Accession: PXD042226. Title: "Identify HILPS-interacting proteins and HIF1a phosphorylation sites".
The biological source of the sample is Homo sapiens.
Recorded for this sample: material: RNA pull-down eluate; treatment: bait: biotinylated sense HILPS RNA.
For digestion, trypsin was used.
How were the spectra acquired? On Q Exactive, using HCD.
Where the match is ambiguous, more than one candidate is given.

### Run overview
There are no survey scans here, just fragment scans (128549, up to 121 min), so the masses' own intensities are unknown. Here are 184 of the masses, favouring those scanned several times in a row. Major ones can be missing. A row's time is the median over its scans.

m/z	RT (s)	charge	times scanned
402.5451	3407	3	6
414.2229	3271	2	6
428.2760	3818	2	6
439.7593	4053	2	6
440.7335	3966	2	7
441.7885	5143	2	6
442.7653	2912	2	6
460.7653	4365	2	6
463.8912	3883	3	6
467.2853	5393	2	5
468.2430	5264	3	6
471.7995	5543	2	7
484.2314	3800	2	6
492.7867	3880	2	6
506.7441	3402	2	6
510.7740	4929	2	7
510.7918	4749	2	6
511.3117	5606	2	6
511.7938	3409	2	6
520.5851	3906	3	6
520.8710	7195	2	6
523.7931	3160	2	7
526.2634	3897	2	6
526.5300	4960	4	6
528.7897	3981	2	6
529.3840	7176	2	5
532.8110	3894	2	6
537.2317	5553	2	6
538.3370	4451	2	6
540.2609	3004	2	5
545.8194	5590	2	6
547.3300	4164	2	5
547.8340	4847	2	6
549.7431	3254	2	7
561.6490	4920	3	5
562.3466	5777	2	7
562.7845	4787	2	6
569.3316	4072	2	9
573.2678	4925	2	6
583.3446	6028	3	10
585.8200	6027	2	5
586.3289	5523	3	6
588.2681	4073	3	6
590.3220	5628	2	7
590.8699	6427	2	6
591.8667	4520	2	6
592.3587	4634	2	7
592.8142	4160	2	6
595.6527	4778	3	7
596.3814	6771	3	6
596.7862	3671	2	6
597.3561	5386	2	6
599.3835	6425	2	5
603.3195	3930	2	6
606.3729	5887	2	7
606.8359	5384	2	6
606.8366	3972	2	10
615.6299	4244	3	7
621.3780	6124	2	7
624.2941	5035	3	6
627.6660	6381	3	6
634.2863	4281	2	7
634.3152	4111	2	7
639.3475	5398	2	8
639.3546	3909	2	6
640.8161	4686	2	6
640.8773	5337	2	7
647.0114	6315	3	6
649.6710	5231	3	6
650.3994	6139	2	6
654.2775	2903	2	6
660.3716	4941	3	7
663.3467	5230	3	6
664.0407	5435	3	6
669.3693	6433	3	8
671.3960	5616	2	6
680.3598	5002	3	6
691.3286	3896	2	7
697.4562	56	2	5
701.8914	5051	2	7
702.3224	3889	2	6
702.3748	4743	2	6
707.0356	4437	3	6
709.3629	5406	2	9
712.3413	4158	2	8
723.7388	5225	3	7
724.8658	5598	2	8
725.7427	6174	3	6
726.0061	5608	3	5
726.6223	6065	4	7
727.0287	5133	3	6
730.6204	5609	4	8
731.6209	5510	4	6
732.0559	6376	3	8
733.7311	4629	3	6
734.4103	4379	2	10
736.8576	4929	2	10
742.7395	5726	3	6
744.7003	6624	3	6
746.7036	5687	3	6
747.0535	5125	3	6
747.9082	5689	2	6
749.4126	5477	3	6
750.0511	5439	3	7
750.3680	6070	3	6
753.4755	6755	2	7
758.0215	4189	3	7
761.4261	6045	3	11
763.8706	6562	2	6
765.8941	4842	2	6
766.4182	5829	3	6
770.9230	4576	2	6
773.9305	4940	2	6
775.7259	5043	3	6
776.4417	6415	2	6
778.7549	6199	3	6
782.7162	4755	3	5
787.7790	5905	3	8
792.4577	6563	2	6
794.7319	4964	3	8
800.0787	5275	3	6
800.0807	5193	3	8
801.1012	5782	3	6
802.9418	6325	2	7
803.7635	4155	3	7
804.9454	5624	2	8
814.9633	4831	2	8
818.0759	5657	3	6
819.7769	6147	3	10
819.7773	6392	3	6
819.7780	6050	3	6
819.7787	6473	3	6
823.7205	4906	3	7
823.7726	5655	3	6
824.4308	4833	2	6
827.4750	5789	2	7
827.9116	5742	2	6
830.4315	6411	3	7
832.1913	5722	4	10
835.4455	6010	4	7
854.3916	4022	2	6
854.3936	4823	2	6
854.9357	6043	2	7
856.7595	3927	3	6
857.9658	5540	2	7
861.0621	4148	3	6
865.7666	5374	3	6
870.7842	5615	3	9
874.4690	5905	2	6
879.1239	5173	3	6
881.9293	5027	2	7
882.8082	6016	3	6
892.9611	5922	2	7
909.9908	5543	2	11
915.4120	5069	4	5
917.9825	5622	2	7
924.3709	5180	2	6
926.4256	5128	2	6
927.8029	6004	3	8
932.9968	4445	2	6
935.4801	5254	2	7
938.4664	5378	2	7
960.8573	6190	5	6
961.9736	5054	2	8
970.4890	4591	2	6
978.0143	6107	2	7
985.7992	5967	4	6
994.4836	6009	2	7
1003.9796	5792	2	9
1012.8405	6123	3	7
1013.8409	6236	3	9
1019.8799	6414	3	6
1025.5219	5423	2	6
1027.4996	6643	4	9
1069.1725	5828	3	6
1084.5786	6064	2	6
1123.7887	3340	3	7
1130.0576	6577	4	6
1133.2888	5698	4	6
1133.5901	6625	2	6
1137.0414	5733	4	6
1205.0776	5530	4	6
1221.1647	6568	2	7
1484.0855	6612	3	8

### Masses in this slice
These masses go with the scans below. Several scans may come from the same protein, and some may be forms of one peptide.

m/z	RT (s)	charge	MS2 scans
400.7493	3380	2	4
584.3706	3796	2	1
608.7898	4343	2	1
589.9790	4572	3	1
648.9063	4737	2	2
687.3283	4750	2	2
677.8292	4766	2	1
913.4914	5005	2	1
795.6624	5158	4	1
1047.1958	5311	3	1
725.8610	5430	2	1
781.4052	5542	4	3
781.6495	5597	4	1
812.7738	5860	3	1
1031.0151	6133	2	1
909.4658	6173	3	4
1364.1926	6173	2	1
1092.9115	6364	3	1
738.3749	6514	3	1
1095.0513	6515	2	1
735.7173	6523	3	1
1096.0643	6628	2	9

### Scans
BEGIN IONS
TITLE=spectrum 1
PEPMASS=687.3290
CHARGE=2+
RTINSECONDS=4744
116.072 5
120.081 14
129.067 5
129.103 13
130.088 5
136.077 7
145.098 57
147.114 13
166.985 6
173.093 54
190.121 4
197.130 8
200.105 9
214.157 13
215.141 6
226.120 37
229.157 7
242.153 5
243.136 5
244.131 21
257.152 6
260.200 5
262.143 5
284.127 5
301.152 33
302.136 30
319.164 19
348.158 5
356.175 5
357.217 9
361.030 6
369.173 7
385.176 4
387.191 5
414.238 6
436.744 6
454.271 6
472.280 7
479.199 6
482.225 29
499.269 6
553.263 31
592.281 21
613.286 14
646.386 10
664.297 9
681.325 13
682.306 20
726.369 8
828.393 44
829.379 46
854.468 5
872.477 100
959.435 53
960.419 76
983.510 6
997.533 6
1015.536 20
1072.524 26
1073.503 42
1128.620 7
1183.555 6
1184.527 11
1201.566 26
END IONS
Peptide candidates:
1. TAQIMFQ[Deamidated]AYGDK	90%
2. TAQ[Deamidated]IMFQAYGDK	5%
These differ only in where the modification sits.
Annotated peaks for the leading candidate:
imm. F 120.081
y1-H2O+ 129.103
y1-NH3+ 130.088
imm. Y 136.077
a2+ 145.098
y1+ 147.114
b2+ 173.093
int. AQ 200.105
int. QI-CO 214.157
int. QI 242.153
y2-H2O+ 244.131
y2+ 262.143
b3-NH3+ 284.127
b3+ 301.152
y3-NH3+ 302.136
y3+ 319.164
int. FQ[Deamidated]A 348.158
b4+ 414.238
int. MFQ[Deamidated]A 479.199
y4+ 482.225
y5+ 553.263
y10-H2O++ 592.281
y6-H2O+ 664.297
y6+ 682.306
y7+ 829.379
y8+ 960.419
y9+ 1073.503
y10-H2O+ 1183.555
y10-NH3+ 1184.527
y10+ 1201.566

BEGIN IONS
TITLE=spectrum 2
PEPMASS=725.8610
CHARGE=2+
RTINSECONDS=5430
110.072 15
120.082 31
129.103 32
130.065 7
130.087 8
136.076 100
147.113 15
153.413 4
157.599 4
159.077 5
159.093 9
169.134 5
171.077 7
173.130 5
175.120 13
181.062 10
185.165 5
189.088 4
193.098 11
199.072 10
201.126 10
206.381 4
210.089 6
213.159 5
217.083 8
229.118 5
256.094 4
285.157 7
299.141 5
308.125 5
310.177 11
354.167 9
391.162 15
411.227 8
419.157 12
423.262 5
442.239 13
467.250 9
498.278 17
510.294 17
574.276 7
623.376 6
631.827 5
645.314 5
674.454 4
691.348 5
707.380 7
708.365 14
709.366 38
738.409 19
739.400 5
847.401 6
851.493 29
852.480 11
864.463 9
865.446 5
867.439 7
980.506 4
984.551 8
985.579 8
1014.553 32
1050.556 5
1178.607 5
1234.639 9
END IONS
Peptide candidates:
1. ESGYYLDISLYK	99%
Annotated peaks:
y1-H2O+ 129.103
y1-NH3+ 130.087
imm. Y 136.076
y1+ 147.113
a2+ 189.088
b2-H2O+ 199.072
b2+ 217.083
b3-H2O+ 256.094
int. SGY 308.125
y2+ 310.177
b4-H2O+ 419.157
y3+ 423.262
y4+ 510.294
y5+ 623.376
y6+ 738.409
y7+ 851.493
y8+ 1014.553
y10+ 1234.639

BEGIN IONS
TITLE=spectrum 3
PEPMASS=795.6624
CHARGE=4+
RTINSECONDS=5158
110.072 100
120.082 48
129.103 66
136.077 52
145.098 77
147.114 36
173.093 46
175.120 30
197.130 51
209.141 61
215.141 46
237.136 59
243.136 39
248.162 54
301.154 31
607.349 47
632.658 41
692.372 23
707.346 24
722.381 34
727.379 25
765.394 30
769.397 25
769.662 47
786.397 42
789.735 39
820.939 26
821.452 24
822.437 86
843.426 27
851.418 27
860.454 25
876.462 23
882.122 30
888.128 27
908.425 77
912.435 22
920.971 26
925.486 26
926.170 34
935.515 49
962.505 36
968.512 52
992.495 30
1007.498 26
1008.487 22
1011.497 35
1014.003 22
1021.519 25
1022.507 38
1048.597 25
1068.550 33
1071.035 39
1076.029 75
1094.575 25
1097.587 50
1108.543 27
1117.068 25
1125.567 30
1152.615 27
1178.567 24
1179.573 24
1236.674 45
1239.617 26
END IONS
Peptide candidates:
1. TAQIMFQAYGDKQGPLH[Carbamidomethyl]GMLINTPYVTK	20%
2. TAQIMFQAYGDK[Carbamidomethyl]QGPLHGMLINTPYVTK	5%
These differ only in where the modification sits.
Annotated peaks for the leading candidate:
imm. H 110.072
imm. F 120.082
y1-H2O+ 129.103
imm. Y 136.077
a2+ 145.098
y1+ 147.114
b2+ 173.093
y2+ 248.162
b3+ 301.154
y5+ 607.349
y14++ 820.939
y7+ 822.437
y8+ 935.515
y17-H2O++ 968.512
b18-NH3++ 992.495
y9+ 1048.597
b21++ 1179.573
y11+ 1236.674

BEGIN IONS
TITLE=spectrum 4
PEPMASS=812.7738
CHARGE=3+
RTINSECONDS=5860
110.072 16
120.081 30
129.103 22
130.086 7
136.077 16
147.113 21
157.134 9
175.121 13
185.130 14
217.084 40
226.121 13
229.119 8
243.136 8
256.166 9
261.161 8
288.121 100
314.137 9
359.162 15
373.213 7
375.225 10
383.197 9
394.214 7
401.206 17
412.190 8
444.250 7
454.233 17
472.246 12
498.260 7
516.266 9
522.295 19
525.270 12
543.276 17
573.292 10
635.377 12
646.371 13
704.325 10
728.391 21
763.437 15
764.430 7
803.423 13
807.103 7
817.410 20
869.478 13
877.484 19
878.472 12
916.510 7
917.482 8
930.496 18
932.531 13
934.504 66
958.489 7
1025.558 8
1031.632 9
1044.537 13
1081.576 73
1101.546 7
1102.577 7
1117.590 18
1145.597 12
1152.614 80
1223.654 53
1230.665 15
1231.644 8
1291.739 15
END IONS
Peptide candidates:
1. [Gln->pyro-Glu]-QGPLHGMLINTPYVTKDLLQSK	90%
Annotated peaks:
imm. H 110.072
y1-H2O+ 129.103
y1-NH3+ 130.086
imm. Y 136.077
y1+ 147.113
b5-H2O+ 498.260
b5+ 516.266
b11++ 573.292
y11++ 646.371
b7+ 704.325
b15++ 803.423
parent-NH3+++ 807.103
b8+ 817.410
b9+ 930.496
y8+ 932.531
y9+ 1031.632
b10+ 1044.537
a11+ 1117.590
b11+ 1145.597
y11+ 1291.739

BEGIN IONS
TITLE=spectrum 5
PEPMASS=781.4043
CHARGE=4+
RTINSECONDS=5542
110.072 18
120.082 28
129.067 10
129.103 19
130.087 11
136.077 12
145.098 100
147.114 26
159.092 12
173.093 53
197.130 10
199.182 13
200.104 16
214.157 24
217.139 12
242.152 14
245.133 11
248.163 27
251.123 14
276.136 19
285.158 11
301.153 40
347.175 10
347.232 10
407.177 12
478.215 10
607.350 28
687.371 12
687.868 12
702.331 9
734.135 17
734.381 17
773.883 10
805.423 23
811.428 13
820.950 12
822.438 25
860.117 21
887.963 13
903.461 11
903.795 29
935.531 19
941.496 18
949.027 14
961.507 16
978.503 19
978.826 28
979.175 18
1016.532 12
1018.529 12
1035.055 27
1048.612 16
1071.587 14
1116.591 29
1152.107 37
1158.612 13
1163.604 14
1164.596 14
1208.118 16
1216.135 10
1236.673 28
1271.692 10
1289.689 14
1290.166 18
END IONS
Against scan 1, the neutral mass is about 1748.94 Da heavier. Shared peaks include that scan's b2+, b3+ and y1+.
Peptide candidates:
1. TAQIMFQAYGDKQGPLHGMLINTPYVTK	99%
Annotated peaks:
imm. H 110.072
imm. F 120.082
y1-H2O+ 129.103
y1-NH3+ 130.087
imm. Y 136.077
a2+ 145.098
y1+ 147.114
b2+ 173.093
int. AQ 200.104
int. QI-CO 214.157
int. IM-CO 217.139
int. QI 242.152
int. IM 245.133
y2+ 248.163
int. FQ 276.136
b3+ 301.153
int. FQA 347.175
y3+ 347.232
int. MFQ 407.177
int. MFQA 478.215
y5+ 607.350
y12++ 687.371
y12++ 13C 687.868
y7-NH3+ 805.423
y15++ 820.950
y7+ 822.438
y23+++ 860.117
y24+++ 903.795
y8+ 935.531
y25+++ 941.496
y17++ 949.027
y19++ 1035.055
y9+ 1048.612
y20++ 1116.591
y21++ 1152.107
b22++ 1208.118
y22++ 1216.135
y11+ 1236.673

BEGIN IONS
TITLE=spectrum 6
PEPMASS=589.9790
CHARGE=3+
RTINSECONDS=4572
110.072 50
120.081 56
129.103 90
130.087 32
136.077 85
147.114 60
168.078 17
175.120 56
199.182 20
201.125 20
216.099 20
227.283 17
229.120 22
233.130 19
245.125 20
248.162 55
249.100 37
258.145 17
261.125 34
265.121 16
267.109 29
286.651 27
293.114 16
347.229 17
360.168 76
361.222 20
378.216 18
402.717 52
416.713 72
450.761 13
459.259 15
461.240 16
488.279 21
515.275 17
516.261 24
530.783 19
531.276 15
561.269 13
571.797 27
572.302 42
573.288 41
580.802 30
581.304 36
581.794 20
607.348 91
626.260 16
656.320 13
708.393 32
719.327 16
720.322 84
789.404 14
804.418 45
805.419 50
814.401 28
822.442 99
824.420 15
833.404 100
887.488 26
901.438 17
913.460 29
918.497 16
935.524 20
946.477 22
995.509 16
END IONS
Against scan 5, this peptide measures about 1354.67 Da lighter. The peaks in common include that scan's y1+, y2+, y3+, y5+, y7+ and y8+.
Peptide candidates:
1. [Gln->pyro-Glu]-QGPLHGM[Oxidation]LINTPYVTK	99%
Annotated peaks:
imm. H 110.072
y1-H2O+ 129.103
y1-NH3+ 130.087
imm. Y 136.077
y1+ 147.114
int. VT 201.125
int. NT 216.099
int. PY-CO 233.130
y2+ 248.162
int. PY 261.125
y3+ 347.229
y7-H2O++ 402.717
y8-H2O++ 459.259
int. TPYV 461.240
b5+ 516.261
b6+ 573.288
b11++ 581.304
y5+ 607.348
b7-CH4SO+ 656.320
y6+ 708.393
b7+ 720.322
y7-H2O+ 804.418
y7-NH3+ 805.419
y7+ 822.442
b8+ 833.404
y8-NH3+ 918.497
y8+ 935.524
b9+ 946.477

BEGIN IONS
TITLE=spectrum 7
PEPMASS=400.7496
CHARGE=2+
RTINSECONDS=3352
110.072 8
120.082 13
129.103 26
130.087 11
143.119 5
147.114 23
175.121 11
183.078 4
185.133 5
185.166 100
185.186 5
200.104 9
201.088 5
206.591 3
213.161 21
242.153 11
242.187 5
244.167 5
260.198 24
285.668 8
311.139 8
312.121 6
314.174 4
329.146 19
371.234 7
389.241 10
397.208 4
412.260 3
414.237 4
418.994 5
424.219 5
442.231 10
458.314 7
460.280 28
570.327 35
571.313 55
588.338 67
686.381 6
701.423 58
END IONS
Peptide candidates:
1. VLQAELK	99%
Annotated peaks:
y1-H2O+ 129.103
y1-NH3+ 130.087
y1+ 147.114
int. AE-H2O 183.078
a2+ 185.166
int. QA 200.104
int. AE 201.088
b2+ 213.161
int. LQ 242.153
y2-H2O+ 242.187
y2+ 260.198
y5-H2O++ 285.668
int. QAE-H2O 311.139
int. AEL 314.174
int. QAE 329.146
y3-H2O+ 371.234
y3+ 389.241
b4+ 412.260
int. LQAE 442.231
y4+ 460.280
y5-H2O+ 570.327
y5-NH3+ 571.313
y5+ 588.338
y6+ 701.423

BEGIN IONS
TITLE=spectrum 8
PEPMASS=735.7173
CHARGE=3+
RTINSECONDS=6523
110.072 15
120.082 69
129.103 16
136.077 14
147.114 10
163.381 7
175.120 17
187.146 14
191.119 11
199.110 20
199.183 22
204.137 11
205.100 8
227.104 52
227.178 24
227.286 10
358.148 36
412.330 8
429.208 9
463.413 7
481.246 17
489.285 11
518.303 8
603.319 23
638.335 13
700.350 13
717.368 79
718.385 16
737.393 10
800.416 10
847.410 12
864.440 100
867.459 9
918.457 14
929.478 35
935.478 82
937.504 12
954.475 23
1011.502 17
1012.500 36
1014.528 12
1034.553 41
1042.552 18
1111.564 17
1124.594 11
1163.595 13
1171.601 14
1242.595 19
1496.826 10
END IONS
Peptide candidates:
1. LLLE[Methyl]AMDELEVAFNNTNVR	50%
2. LLLEAMDE[Methyl]LEVAFNNTNVR	20%
3. LLLEAMD[Methyl]ELEVAFNNTNVR	10%
These differ only in where the modification sits.
Annotated peaks for the leading candidate:
imm. F 120.082
y1+ 175.120
a2+ 199.183
b2+ 227.178
y4+ 489.285
y5+ 603.319
y6-NH3+ 700.350
y6+ 717.368
b7+ 800.416
y7-NH3+ 847.410
y7+ 864.440
y8-NH3+ 918.457
b8+ 929.478
y8+ 935.478
y9+ 1034.553
b9+ 1042.552
y10+ 1163.595
b10+ 1171.601

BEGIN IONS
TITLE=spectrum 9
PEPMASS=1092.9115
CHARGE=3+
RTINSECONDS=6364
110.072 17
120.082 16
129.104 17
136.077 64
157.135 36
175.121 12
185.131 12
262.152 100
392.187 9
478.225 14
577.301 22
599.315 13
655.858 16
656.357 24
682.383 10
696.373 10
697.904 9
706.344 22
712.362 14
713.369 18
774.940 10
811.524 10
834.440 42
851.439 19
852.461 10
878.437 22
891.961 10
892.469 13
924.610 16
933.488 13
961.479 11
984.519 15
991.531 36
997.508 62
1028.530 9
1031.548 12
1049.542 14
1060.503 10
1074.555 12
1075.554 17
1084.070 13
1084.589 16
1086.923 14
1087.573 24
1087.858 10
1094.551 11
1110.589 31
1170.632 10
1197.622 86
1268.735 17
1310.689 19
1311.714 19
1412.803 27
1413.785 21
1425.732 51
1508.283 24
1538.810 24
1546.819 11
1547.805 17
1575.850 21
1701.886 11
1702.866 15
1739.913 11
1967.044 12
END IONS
Peptide candidates:
1. AIPIRLFLTNESGYYLDISLYKEVTDSR	99%
Annotated peaks:
imm. F 120.082
imm. Y 136.077
a2+ 157.135
y1+ 175.121
b2+ 185.131
y2+ 262.152
int. YLD 392.187
y4+ 478.225
y5+ 577.301
y10++ 599.315
y11++ 655.858
y11++ 13C 656.357
b13-H2O++ 697.904
y6+ 706.344
y12++ 713.369
b7+ 811.524
y7+ 834.440
y14++ 851.439
b8+ 924.610
y16++ 961.479
y8+ 997.508
b18-H2O++ 1031.548
y18-H2O++ 1060.503
b19-NH3++ 1075.554
b19++ 1084.070
parent-H2O+++ 1086.923
y9+ 1110.589
y10+ 1197.622
b11+ 1268.735
y11+ 1310.689
b13+ 1412.803
y12+ 1425.732
b26++ 1508.283
y13+ 1538.810
y26++ 1546.819
b14+ 1575.850
y14+ 1701.886
b17+ 1967.044

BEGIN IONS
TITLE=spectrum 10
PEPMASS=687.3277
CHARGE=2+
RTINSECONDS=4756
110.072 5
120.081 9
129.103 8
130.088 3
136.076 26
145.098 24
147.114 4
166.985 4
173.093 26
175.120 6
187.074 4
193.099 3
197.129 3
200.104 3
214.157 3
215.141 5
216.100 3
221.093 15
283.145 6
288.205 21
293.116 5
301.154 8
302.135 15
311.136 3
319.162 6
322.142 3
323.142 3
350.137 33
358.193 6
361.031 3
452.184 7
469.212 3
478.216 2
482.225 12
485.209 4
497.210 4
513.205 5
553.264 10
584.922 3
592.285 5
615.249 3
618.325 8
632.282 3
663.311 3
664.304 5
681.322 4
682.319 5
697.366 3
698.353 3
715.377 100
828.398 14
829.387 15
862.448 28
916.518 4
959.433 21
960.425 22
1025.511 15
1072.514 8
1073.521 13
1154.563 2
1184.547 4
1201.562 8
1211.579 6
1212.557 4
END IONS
Same precursor as scan 1 and at about the same time. A modification may sit on another residue here, which would move the fragments between the two sites. Shared peaks include that scan's b2+, y1+, y3+, y4+, y5+ and y10+.
Peptide candidates:
1. TAQ[Deamidated]IMFQAYGDK	99%
Annotated peaks:
imm. F 120.081
y1-H2O+ 129.103
y1-NH3+ 130.088
imm. Y 136.076
a2+ 145.098
y1+ 147.114
b2+ 173.093
y3-H2O+ 301.154
b3+ 302.135
y3+ 319.162
int. MFQA 478.216
y4+ 482.225
y5+ 553.264
y10-H2O++ 592.285
y6-H2O+ 663.311
y6+ 681.322
y7+ 828.398
y8+ 959.433
y9+ 1072.514
y10+ 1201.562

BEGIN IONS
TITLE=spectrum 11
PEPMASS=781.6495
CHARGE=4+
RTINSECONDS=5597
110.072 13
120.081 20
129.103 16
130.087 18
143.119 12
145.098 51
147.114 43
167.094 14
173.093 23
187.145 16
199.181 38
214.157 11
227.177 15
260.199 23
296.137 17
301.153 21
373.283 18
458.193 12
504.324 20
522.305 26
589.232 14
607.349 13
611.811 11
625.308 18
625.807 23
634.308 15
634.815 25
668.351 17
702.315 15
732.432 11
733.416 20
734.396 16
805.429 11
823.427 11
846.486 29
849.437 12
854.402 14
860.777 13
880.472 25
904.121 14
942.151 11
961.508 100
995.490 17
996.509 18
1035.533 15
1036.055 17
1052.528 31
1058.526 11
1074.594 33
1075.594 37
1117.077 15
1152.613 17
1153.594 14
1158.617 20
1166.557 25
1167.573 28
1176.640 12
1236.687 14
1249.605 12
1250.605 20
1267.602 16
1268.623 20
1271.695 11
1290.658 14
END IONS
Relative to scan 5, this peptide measures about 0.98 Da heavier. The peaks in common include that scan's b2+, b3+, y1+ and y5+. Shifted by that mass, divided by the ion's charge: that scan's y7+ to 823.427, y20++ to 1117.077, y24+++ to 904.121.
Peptide candidates:
1. TAQIMFQAYGDKQGPLHGMLIN[Deamidated]TPYVTK	65%
2. TAQIMFQAYGDKQ[Deamidated]GPLHGMLINTPYVTK	15%
These differ only in where the modification sits.
Annotated peaks for the leading candidate:
imm. H 110.072
imm. F 120.081
y1-H2O+ 129.103
y1-NH3+ 130.087
a2+ 145.098
y1+ 147.114
b2+ 173.093
b3+ 301.153
y5+ 607.349
y7+ 823.427
y24+++ 904.121
y20++ 1117.077
b23-NH3++ 1250.605

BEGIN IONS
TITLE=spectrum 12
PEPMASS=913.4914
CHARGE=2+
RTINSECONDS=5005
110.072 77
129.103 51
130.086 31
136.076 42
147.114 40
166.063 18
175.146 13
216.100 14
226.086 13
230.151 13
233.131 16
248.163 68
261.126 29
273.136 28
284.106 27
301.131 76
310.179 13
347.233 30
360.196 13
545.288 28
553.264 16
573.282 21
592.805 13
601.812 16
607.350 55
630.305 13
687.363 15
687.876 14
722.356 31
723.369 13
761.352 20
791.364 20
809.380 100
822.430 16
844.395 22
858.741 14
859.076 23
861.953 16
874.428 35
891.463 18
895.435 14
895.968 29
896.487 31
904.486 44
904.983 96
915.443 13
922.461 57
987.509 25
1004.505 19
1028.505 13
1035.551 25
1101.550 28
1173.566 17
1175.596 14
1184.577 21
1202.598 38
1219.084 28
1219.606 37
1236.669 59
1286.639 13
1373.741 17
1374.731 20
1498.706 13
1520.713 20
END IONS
Peptide candidates: unassigned

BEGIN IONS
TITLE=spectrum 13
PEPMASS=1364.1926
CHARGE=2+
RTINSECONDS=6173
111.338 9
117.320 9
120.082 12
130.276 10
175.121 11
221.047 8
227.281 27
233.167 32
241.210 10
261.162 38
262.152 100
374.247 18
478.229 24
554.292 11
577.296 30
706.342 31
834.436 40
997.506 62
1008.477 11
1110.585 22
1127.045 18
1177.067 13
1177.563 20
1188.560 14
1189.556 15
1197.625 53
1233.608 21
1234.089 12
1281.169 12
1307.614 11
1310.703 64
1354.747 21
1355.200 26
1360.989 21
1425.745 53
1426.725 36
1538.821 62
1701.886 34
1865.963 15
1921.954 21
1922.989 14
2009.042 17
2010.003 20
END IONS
Peptide candidates:
1. LFLTNESGYYLDISLYKEVTDSR isolated at M+1	45%
2. LFITNESGYYLDISLYKEVTDSR isolated at M+1	45%
The sequence fits with Ile and with Leu.
Annotated peaks for the leading candidate:
imm. F 120.082
y1+ 175.121
a2+ 233.167
b2+ 261.162
y2+ 262.152
b3+ 374.247
y4+ 478.229
y5+ 577.296
y6+ 706.342
y7+ 834.436
y8+ 997.506
b9-NH3+ 1008.477
y9+ 1110.585
y20++ 1177.067
y20++ 13C 1177.563
b10+ 1188.560
b10+ 13C 1189.556
y10+ 1197.625
y21++ 1233.608
y11+ 1310.703
parent-NH3++ 1355.200
y12+ 1425.745
y13+ 1538.821
y14+ 1701.886
y16+ 1921.954

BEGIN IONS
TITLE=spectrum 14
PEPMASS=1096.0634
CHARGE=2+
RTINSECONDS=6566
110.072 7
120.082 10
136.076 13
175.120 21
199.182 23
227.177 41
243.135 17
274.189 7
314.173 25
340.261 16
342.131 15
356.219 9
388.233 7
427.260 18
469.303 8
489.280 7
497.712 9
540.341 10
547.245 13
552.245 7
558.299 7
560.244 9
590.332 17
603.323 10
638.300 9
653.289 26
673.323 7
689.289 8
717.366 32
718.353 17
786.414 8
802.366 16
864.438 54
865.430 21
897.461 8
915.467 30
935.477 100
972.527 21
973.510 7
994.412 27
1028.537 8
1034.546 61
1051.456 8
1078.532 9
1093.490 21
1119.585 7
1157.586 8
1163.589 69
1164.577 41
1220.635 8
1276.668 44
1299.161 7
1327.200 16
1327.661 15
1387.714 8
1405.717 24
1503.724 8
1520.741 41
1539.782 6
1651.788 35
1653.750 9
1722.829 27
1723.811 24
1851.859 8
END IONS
Peptide candidates:
1. LLLEAMDELEVAFNNTNVR	99%
Annotated peaks:
imm. F 120.082
y1+ 175.120
a2+ 199.182
b2+ 227.177
int. LE 243.135
y2+ 274.189
int. LEA 314.173
b3+ 340.261
int. LLE 356.219
y3+ 388.233
int. LLEA 427.260
b4+ 469.303
y4+ 489.280
b5+ 540.341
y5+ 603.323
y6+ 717.366
b7+ 786.414
y7+ 864.438
y8+ 935.477
b9+ 1028.537
y9+ 1034.546
b10+ 1157.586
y10+ 1163.589
y11+ 1276.668
y12-H2O+ 1387.714
y12+ 1405.717
y13-NH3+ 1503.724
y13+ 1520.741
y14+ 1651.788
y15+ 1722.829
y16+ 1851.859

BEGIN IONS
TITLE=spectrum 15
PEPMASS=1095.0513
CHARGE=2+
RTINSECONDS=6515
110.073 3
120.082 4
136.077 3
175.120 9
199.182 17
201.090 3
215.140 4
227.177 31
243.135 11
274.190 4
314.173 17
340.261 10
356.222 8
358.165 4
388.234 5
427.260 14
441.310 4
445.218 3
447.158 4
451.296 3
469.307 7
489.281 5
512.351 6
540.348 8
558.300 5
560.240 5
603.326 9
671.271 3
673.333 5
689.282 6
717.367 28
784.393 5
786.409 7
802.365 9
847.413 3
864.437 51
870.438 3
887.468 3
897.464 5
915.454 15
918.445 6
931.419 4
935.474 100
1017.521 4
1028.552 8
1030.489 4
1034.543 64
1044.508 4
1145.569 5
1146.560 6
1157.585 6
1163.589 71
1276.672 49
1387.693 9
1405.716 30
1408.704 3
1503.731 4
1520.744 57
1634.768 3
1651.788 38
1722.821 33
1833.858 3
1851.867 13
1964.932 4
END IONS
Peptide candidates:
1. LLLEAM[Oxidation]D[Dehydrated]ELEVAFNNTNVR	40%
2. LLLE[Dehydrated]AM[Oxidation]DELEVAFNNTNVR	25%
These differ only in where the modification sits.
Annotated peaks for the leading candidate:
imm. F 120.082
y1+ 175.120
a2+ 199.182
int. EA 201.090
int. LE-CO 215.140
b2+ 227.177
int. LE 243.135
y2+ 274.190
int. LEA 314.173
b3+ 340.261
int. LLE 356.222
y3+ 388.234
int. LLEA 427.260
a4+ 441.310
b4-H2O+ 451.296
b4+ 469.307
y4+ 489.281
a5+ 512.351
b5+ 540.348
y5+ 603.326
y6+ 717.367
b7+ 784.393
y7-NH3+ 847.413
y7+ 864.437
y8-NH3+ 918.445
y8+ 935.474
y9-NH3+ 1017.521
y9+ 1034.543
y10-H2O+ 1145.569
y10-NH3+ 1146.560
y10+ 1163.589
y11+ 1276.672
y12-H2O+ 1387.693
y12+ 1405.716

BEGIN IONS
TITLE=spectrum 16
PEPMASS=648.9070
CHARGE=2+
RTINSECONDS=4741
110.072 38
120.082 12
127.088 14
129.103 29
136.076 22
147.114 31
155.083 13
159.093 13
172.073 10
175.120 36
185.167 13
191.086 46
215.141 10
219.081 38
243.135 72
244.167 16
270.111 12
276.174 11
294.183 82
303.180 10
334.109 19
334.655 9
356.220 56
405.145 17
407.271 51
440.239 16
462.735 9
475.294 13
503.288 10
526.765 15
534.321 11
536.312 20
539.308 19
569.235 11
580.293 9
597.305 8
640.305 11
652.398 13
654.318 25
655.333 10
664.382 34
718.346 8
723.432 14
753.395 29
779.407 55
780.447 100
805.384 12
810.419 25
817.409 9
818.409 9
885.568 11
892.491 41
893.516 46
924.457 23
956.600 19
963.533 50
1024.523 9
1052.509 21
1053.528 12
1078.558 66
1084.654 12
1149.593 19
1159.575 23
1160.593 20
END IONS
Compared with scan 7, this peptide measures about 496.31 Da heavier. Shifted by that mass: scan 7's y3+ to 885.568 (y7+ here), y4+ to 956.600 (y8+ here), y5+ to 1084.654 (y9+ here).
Peptide candidates:
1. VLQAELKINIR	90%
Annotated peaks:
y1+ 175.120
a2+ 185.167
y9-NH3++ 534.321
y7+ 885.568
y8+ 956.600
y9+ 1084.654
Further peaks fit a co-eluting peptide: RPLDDGVGNQLGALVHQR [z=3] - y2+ 303.180, y3+ 440.239, y4+ 539.308, b6+ 654.318, y7+ 780.447, b9+ 924.457, b10+ 1052.509

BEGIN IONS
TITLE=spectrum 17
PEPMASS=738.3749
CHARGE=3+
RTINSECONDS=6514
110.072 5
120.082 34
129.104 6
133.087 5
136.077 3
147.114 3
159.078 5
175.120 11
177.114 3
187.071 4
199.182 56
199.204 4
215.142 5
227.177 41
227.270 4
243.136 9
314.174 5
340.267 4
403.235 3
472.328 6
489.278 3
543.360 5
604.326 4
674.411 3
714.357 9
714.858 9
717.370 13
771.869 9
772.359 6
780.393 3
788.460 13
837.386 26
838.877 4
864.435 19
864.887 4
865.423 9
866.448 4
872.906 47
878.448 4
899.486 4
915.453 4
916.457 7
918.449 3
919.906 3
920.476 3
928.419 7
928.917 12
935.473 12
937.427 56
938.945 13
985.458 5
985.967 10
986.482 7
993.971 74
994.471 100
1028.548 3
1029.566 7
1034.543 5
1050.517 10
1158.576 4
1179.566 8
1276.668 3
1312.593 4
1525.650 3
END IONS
Compared with scan 14, this peptide measures about 21.99 Da heavier. Recurring here: scan 14's b3+, y1+, y4+, y6+, y7+, y8+, y9+ and y11+. Moved by the same mass: scan 14's b9+ to 1050.517, b10+ to 1179.566.
Peptide candidates:
1. LLLEAMDELEVAFNNTNVR with a sodium ion in place of a proton (+21.982 Da) (unlocalised)	90%
Annotated peaks:
imm. F 120.082
y1+ 175.120
a2+ 199.182
int. LE-CO 215.142
b2+ 227.177
int. LE 243.136
int. LEA 314.174
b3+ 340.267
y4+ 489.278
y12++ 714.357
y12++ 13C 714.858
y6+ 717.370
y13++ 771.869
y14++ 837.386
y7+ 864.435
y15++ 872.906
y8-NH3+ 918.449
y16-H2O++ 928.419
y16-NH3++ 928.917
y8+ 935.473
b8+ 937.427
y17-NH3++ 985.458
y17-NH3++ 13C 985.967
y17++ 993.971
y17++ 13C 994.471
y9+ 1034.543
b9+ 1050.517
b10+ 1179.566
y11+ 1276.668

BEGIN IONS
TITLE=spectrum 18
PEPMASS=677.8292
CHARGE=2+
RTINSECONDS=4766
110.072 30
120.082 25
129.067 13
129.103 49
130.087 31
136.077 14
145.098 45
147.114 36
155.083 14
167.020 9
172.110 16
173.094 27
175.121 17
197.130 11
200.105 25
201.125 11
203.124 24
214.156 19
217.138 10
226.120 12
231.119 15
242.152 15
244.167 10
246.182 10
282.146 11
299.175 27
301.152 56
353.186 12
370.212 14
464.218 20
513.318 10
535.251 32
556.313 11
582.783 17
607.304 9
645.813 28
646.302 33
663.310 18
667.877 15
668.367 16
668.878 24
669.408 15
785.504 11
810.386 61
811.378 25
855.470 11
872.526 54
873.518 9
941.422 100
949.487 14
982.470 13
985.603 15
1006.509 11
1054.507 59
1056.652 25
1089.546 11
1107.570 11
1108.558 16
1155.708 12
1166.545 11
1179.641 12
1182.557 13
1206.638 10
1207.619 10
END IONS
Relative to scan 10, the neutral mass is about 19.00 Da lighter. The peaks in common include scan 10's b2+ and y1+. Moved by the same mass: that scan's y10+ to 1182.557.
Peptide candidates:
1. TAQIMFQAYGD[Dehydrated]K	90%
Annotated peaks:
imm. F 120.082
y1-H2O+ 129.103
y1-NH3+ 130.087
imm. Y 136.077
a2+ 145.098
y1+ 147.114
b2-H2O+ 155.083
int. AQ-CO 172.110
b2+ 173.094
int. AQ 200.105
int. QI-CO 214.156
y2-H2O+ 226.120
int. QI 242.152
b3+ 301.152
y4+ 464.218
y5+ 535.251
y10-H2O++ 582.783
y6+ 663.310
y7+ 810.386
y8+ 941.422
b9+ 1054.507
y10+ 1182.557

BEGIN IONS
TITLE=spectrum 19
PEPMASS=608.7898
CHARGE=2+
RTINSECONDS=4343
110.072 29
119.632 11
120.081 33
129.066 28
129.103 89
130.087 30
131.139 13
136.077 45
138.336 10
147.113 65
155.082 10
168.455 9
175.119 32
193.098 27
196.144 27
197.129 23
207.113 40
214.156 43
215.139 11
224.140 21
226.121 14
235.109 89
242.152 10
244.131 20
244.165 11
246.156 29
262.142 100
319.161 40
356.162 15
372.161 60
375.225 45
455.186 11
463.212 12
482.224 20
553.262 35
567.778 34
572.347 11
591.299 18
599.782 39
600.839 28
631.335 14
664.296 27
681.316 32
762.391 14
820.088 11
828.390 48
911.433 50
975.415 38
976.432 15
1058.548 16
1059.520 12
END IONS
Relative to scan 10, this peptide measures about 157.08 Da lighter. The peaks in common include scan 10's y1+, y3+, y4+, y5+, y6+ and y7+.
Peptide candidates:
1. QIM[Oxidation]FQAYGDK	99%
Annotated peaks:
imm. F 120.081
y1-H2O+ 129.103
y1-NH3+ 130.087
imm. Y 136.077
y1+ 147.113
int. AY-CO 207.113
a2+ 214.156
b2-H2O+ 224.140
int. AY 235.109
b2+ 242.152
y2-H2O+ 244.131
y2+ 262.142
y3+ 319.161
b3-NH3+ 372.161
y4+ 482.224
y5+ 553.262
parent-H2O++ 599.782
y6-NH3+ 664.296
y6+ 681.316
y7+ 828.390
y8+ 975.415

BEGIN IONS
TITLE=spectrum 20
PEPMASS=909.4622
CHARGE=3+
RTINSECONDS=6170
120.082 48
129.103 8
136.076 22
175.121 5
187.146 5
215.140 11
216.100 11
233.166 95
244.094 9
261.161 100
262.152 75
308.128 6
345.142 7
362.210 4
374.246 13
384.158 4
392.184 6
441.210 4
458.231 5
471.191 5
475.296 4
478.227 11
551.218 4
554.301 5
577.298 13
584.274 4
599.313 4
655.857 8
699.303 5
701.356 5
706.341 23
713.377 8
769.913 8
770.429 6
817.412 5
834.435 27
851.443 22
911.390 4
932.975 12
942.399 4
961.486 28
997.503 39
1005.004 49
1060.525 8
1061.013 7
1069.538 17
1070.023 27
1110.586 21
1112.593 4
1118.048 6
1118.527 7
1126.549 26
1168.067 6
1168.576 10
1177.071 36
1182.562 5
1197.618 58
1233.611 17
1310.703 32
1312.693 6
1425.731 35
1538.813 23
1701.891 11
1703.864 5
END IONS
Peptide candidates:
1. LFLTNESGYYLDISLYKEVTDSR	50%
2. LFITNESGYYLDISLYKEVTDSR	50%
The sequence fits with Ile and with Leu.
Annotated peaks for the leading candidate:
imm. F 120.082
imm. Y 136.076
y1+ 175.121
int. LT-CO 187.146
int. LT 215.140
int. TN 216.100
a2+ 233.166
int. NE 244.094
b2+ 261.161
y2+ 262.152
int. SGY 308.128
int. TNE 345.142
int. FLT 362.210
b3+ 374.246
int. GYY 384.158
int. YLD 392.184
int. LTNE 458.231
int. SGYY 471.191
b4+ 475.296
y4+ 478.227
y5+ 577.298
y10++ 599.313
y11++ 655.857
b6-NH3+ 701.356
y6+ 706.341
y13++ 769.913
y7-NH3+ 817.412
y7+ 834.435
y14++ 851.443
y15++ 932.975
y16++ 961.486
y8+ 997.503
y17++ 1005.004
y18-H2O++ 1060.525
y18-NH3++ 1061.013
y9+ 1110.586
y19++ 1126.549
y20-H2O++ 1168.067
y20-H2O++ 13C 1168.576
y20++ 1177.071
y10+ 1197.618
y21++ 1233.611
y11+ 1310.703
y12+ 1425.731
y13+ 1538.813
y14+ 1701.891

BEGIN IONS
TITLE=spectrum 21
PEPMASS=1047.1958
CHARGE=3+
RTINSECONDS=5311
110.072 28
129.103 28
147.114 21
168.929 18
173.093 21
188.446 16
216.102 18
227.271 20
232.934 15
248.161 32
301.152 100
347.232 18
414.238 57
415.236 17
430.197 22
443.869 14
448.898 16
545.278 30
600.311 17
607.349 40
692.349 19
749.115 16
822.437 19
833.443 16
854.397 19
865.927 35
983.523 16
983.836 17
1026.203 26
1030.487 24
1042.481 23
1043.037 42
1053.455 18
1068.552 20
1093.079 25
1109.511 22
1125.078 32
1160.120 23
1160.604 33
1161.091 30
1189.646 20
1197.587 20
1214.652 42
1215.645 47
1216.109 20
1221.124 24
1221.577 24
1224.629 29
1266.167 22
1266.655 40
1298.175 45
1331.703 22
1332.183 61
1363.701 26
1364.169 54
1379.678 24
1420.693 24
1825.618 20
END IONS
Compared with scan 5, this peptide measures about 16.98 Da heavier. Shared peaks include that scan's b2+, b3+, y1+, y2+, y3+, y5+ and y7+. Moved by the same mass, divided by the ion's charge: scan 5's y20++ to 1125.078, y21++ to 1160.604, y22++ to 1224.629.
Peptide candidates:
1. TAQIMFQAYGDKQ[Deamidated]GPLHGM[Oxidation]LINTPYVTK	55%
2. TAQIMFQ[Deamidated]AYGDKQGPLHGM[Oxidation]LINTPYVTK	15%
These differ only in where the modification sits.
Annotated peaks for the leading candidate:
imm. H 110.072
y1-H2O+ 129.103
y1+ 147.114
b2+ 173.093
y2+ 248.161
b3+ 301.152
y3+ 347.232
b4+ 414.238
int. GDKQ[Deamidated] 430.197
b5+ 545.278
y5+ 607.349
b6+ 692.349
y7+ 822.437
y20-CH4SO++ 1093.079
y20++ 1125.078
y21++ 1160.604
y22-NH3++ 1216.109
y22++ 1224.629
y23-CH4SO++ 1266.167
y23++ 1298.175

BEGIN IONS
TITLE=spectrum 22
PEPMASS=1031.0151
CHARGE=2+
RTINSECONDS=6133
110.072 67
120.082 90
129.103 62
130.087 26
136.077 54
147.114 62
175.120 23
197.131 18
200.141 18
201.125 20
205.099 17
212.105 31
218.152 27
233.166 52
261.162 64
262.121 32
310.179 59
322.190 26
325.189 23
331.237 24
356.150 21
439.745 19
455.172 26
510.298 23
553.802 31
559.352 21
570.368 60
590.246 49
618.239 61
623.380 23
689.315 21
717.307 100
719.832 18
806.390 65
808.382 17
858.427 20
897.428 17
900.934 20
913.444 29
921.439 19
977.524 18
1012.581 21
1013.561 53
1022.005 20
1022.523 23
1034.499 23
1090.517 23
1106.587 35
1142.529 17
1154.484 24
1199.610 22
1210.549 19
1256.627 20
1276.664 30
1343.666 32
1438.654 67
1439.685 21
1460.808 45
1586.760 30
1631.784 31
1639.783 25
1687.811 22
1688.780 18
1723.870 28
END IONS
Peptide candidates:
1. LFLTNESGYYLDISLYK plus a sodium ion in place of a proton (+21.982 Da), site not determined	45%
2. LFITNESGYYLDISLYK and a sodium ion in place of a proton (+21.982 Da), position not fixed by the fragments	45%
The sequence fits with Ile and with Leu.
Annotated peaks for the leading candidate:
imm. F 120.082
y1-H2O+ 129.103
y1-NH3+ 130.087
imm. Y 136.077
y1+ 147.114
a2+ 233.166
b2+ 261.162
y2+ 310.179
y4+ 510.298
y5+ 623.380
y15++ 900.934
parent-H2O++ 1022.005
parent-NH3++ 1022.523
y9+ 1199.610
y10+ 1256.627
y11+ 1343.666
b12+ 1438.654
y13+ 1586.760
y14+ 1687.811

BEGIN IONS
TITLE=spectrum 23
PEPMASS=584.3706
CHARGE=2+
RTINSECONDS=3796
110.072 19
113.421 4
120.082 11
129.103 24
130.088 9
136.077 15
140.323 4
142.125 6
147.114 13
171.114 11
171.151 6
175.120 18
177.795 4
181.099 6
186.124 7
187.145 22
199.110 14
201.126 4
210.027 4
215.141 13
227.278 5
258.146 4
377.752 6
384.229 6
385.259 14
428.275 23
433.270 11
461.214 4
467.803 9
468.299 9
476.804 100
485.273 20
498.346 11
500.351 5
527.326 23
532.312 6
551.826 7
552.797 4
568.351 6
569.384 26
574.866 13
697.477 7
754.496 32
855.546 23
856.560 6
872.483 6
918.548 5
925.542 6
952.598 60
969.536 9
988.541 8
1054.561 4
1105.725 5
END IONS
Peptide candidates:
1. LTPTGKAIPIR isolated at M+1	99%
Annotated peaks:
int. TP-CO 171.114
y1+ 175.120
int. TP-H2O 181.099
int. GK 186.124
a2+ 187.145
int. TP 199.110
b2+ 215.141
y7++ 377.752
int. PTGK 384.229
y3+ 385.259
y8++ 428.275
y9-H2O++ 467.803
y9-NH3++ 468.299
y9++ 476.804
y4+ 498.346
y10++ 527.326
int. PTGKAI 568.351
y5+ 569.384
parent-H2O++ 574.866
y6+ 697.477
y7+ 754.496
y8+ 855.546
y9+ 952.598

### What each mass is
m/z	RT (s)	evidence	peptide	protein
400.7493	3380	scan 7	VLQAELK	ACACA
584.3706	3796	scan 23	LTPTGKAIPIR isolated at M+1	ACACA
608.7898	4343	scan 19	QIM[Oxidation]FQAYGDK	ACACA
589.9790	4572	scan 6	[Gln->pyro-Glu]-QGPLHGM[Oxidation]LINTPYVTK	ACACA
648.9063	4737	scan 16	VLQAELKINIR	ACACA
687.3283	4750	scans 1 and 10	TAQ[Deamidated]IMFQAYGDK	ACACA
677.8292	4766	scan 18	TAQIMFQAYGD[Dehydrated]K	ACACA
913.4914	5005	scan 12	unknown	-
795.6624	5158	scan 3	TAQIMFQAYGDKQGPLH[Carbamidomethyl]GMLINTPYVTK (only a guess)	ACACA, if the peptide is right
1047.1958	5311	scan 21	TAQIMFQAYGDKQ[Deamidated]GPLHGM[Oxidation]LINTPYVTK (uncertain)	ACACA, if the peptide is right
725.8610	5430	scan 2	ESGYYLDISLYK	ACACA (or a close relative)
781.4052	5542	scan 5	TAQIMFQAYGDKQGPLHGMLINTPYVTK	ACACA
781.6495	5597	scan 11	TAQIMFQAYGDKQGPLHGMLIN[Deamidated]TPYVTK (site uncertain)	ACACA
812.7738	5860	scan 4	[Gln->pyro-Glu]-QGPLHGMLINTPYVTKDLLQSK	ACACA
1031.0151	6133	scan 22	LFLTNESGYYLDISLYK + a sodium ion in place of a proton (+21.982 Da) (site open) (I or L uncertain)	ACACA (or a close relative)
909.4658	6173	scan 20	LFLTNESGYYLDISLYKEVTDSR (I or L uncertain)	ACACA (or a close relative)
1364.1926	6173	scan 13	LFLTNESGYYLDISLYKEVTDSR isolated at M+1 (I or L uncertain)	ACACA (or a close relative)
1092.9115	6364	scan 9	AIPIRLFLTNESGYYLDISLYKEVTDSR	ACACA
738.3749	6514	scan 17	LLLEAMDELEVAFNNTNVR + a sodium ion in place of a proton (+21.982 Da) (site open)	ACACA
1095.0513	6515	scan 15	LLLEAM[Oxidation]D[Dehydrated]ELEVAFNNTNVR (only a guess)	ACACA, if the peptide is right
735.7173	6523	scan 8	LLLE[Methyl]AMDELEVAFNNTNVR (site uncertain)	ACACA
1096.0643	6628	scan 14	LLLEAMDELEVAFNNTNVR	ACACA

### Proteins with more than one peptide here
- Scans 1, 2, 4, 5, 6, 7, 8, 9, 10, 11, 13, 14, 16, 17, 18, 19, 20, 22 and 23: 13 peptides of Acetyl-CoA carboxylase 1 (ACACA, Q13085). These scans cover residues 1449-1467 and 1508-1586 of its 2346 residues. 3 of the peptides could also come from a close relative. Scans 3, 15 and 21 may belong here too.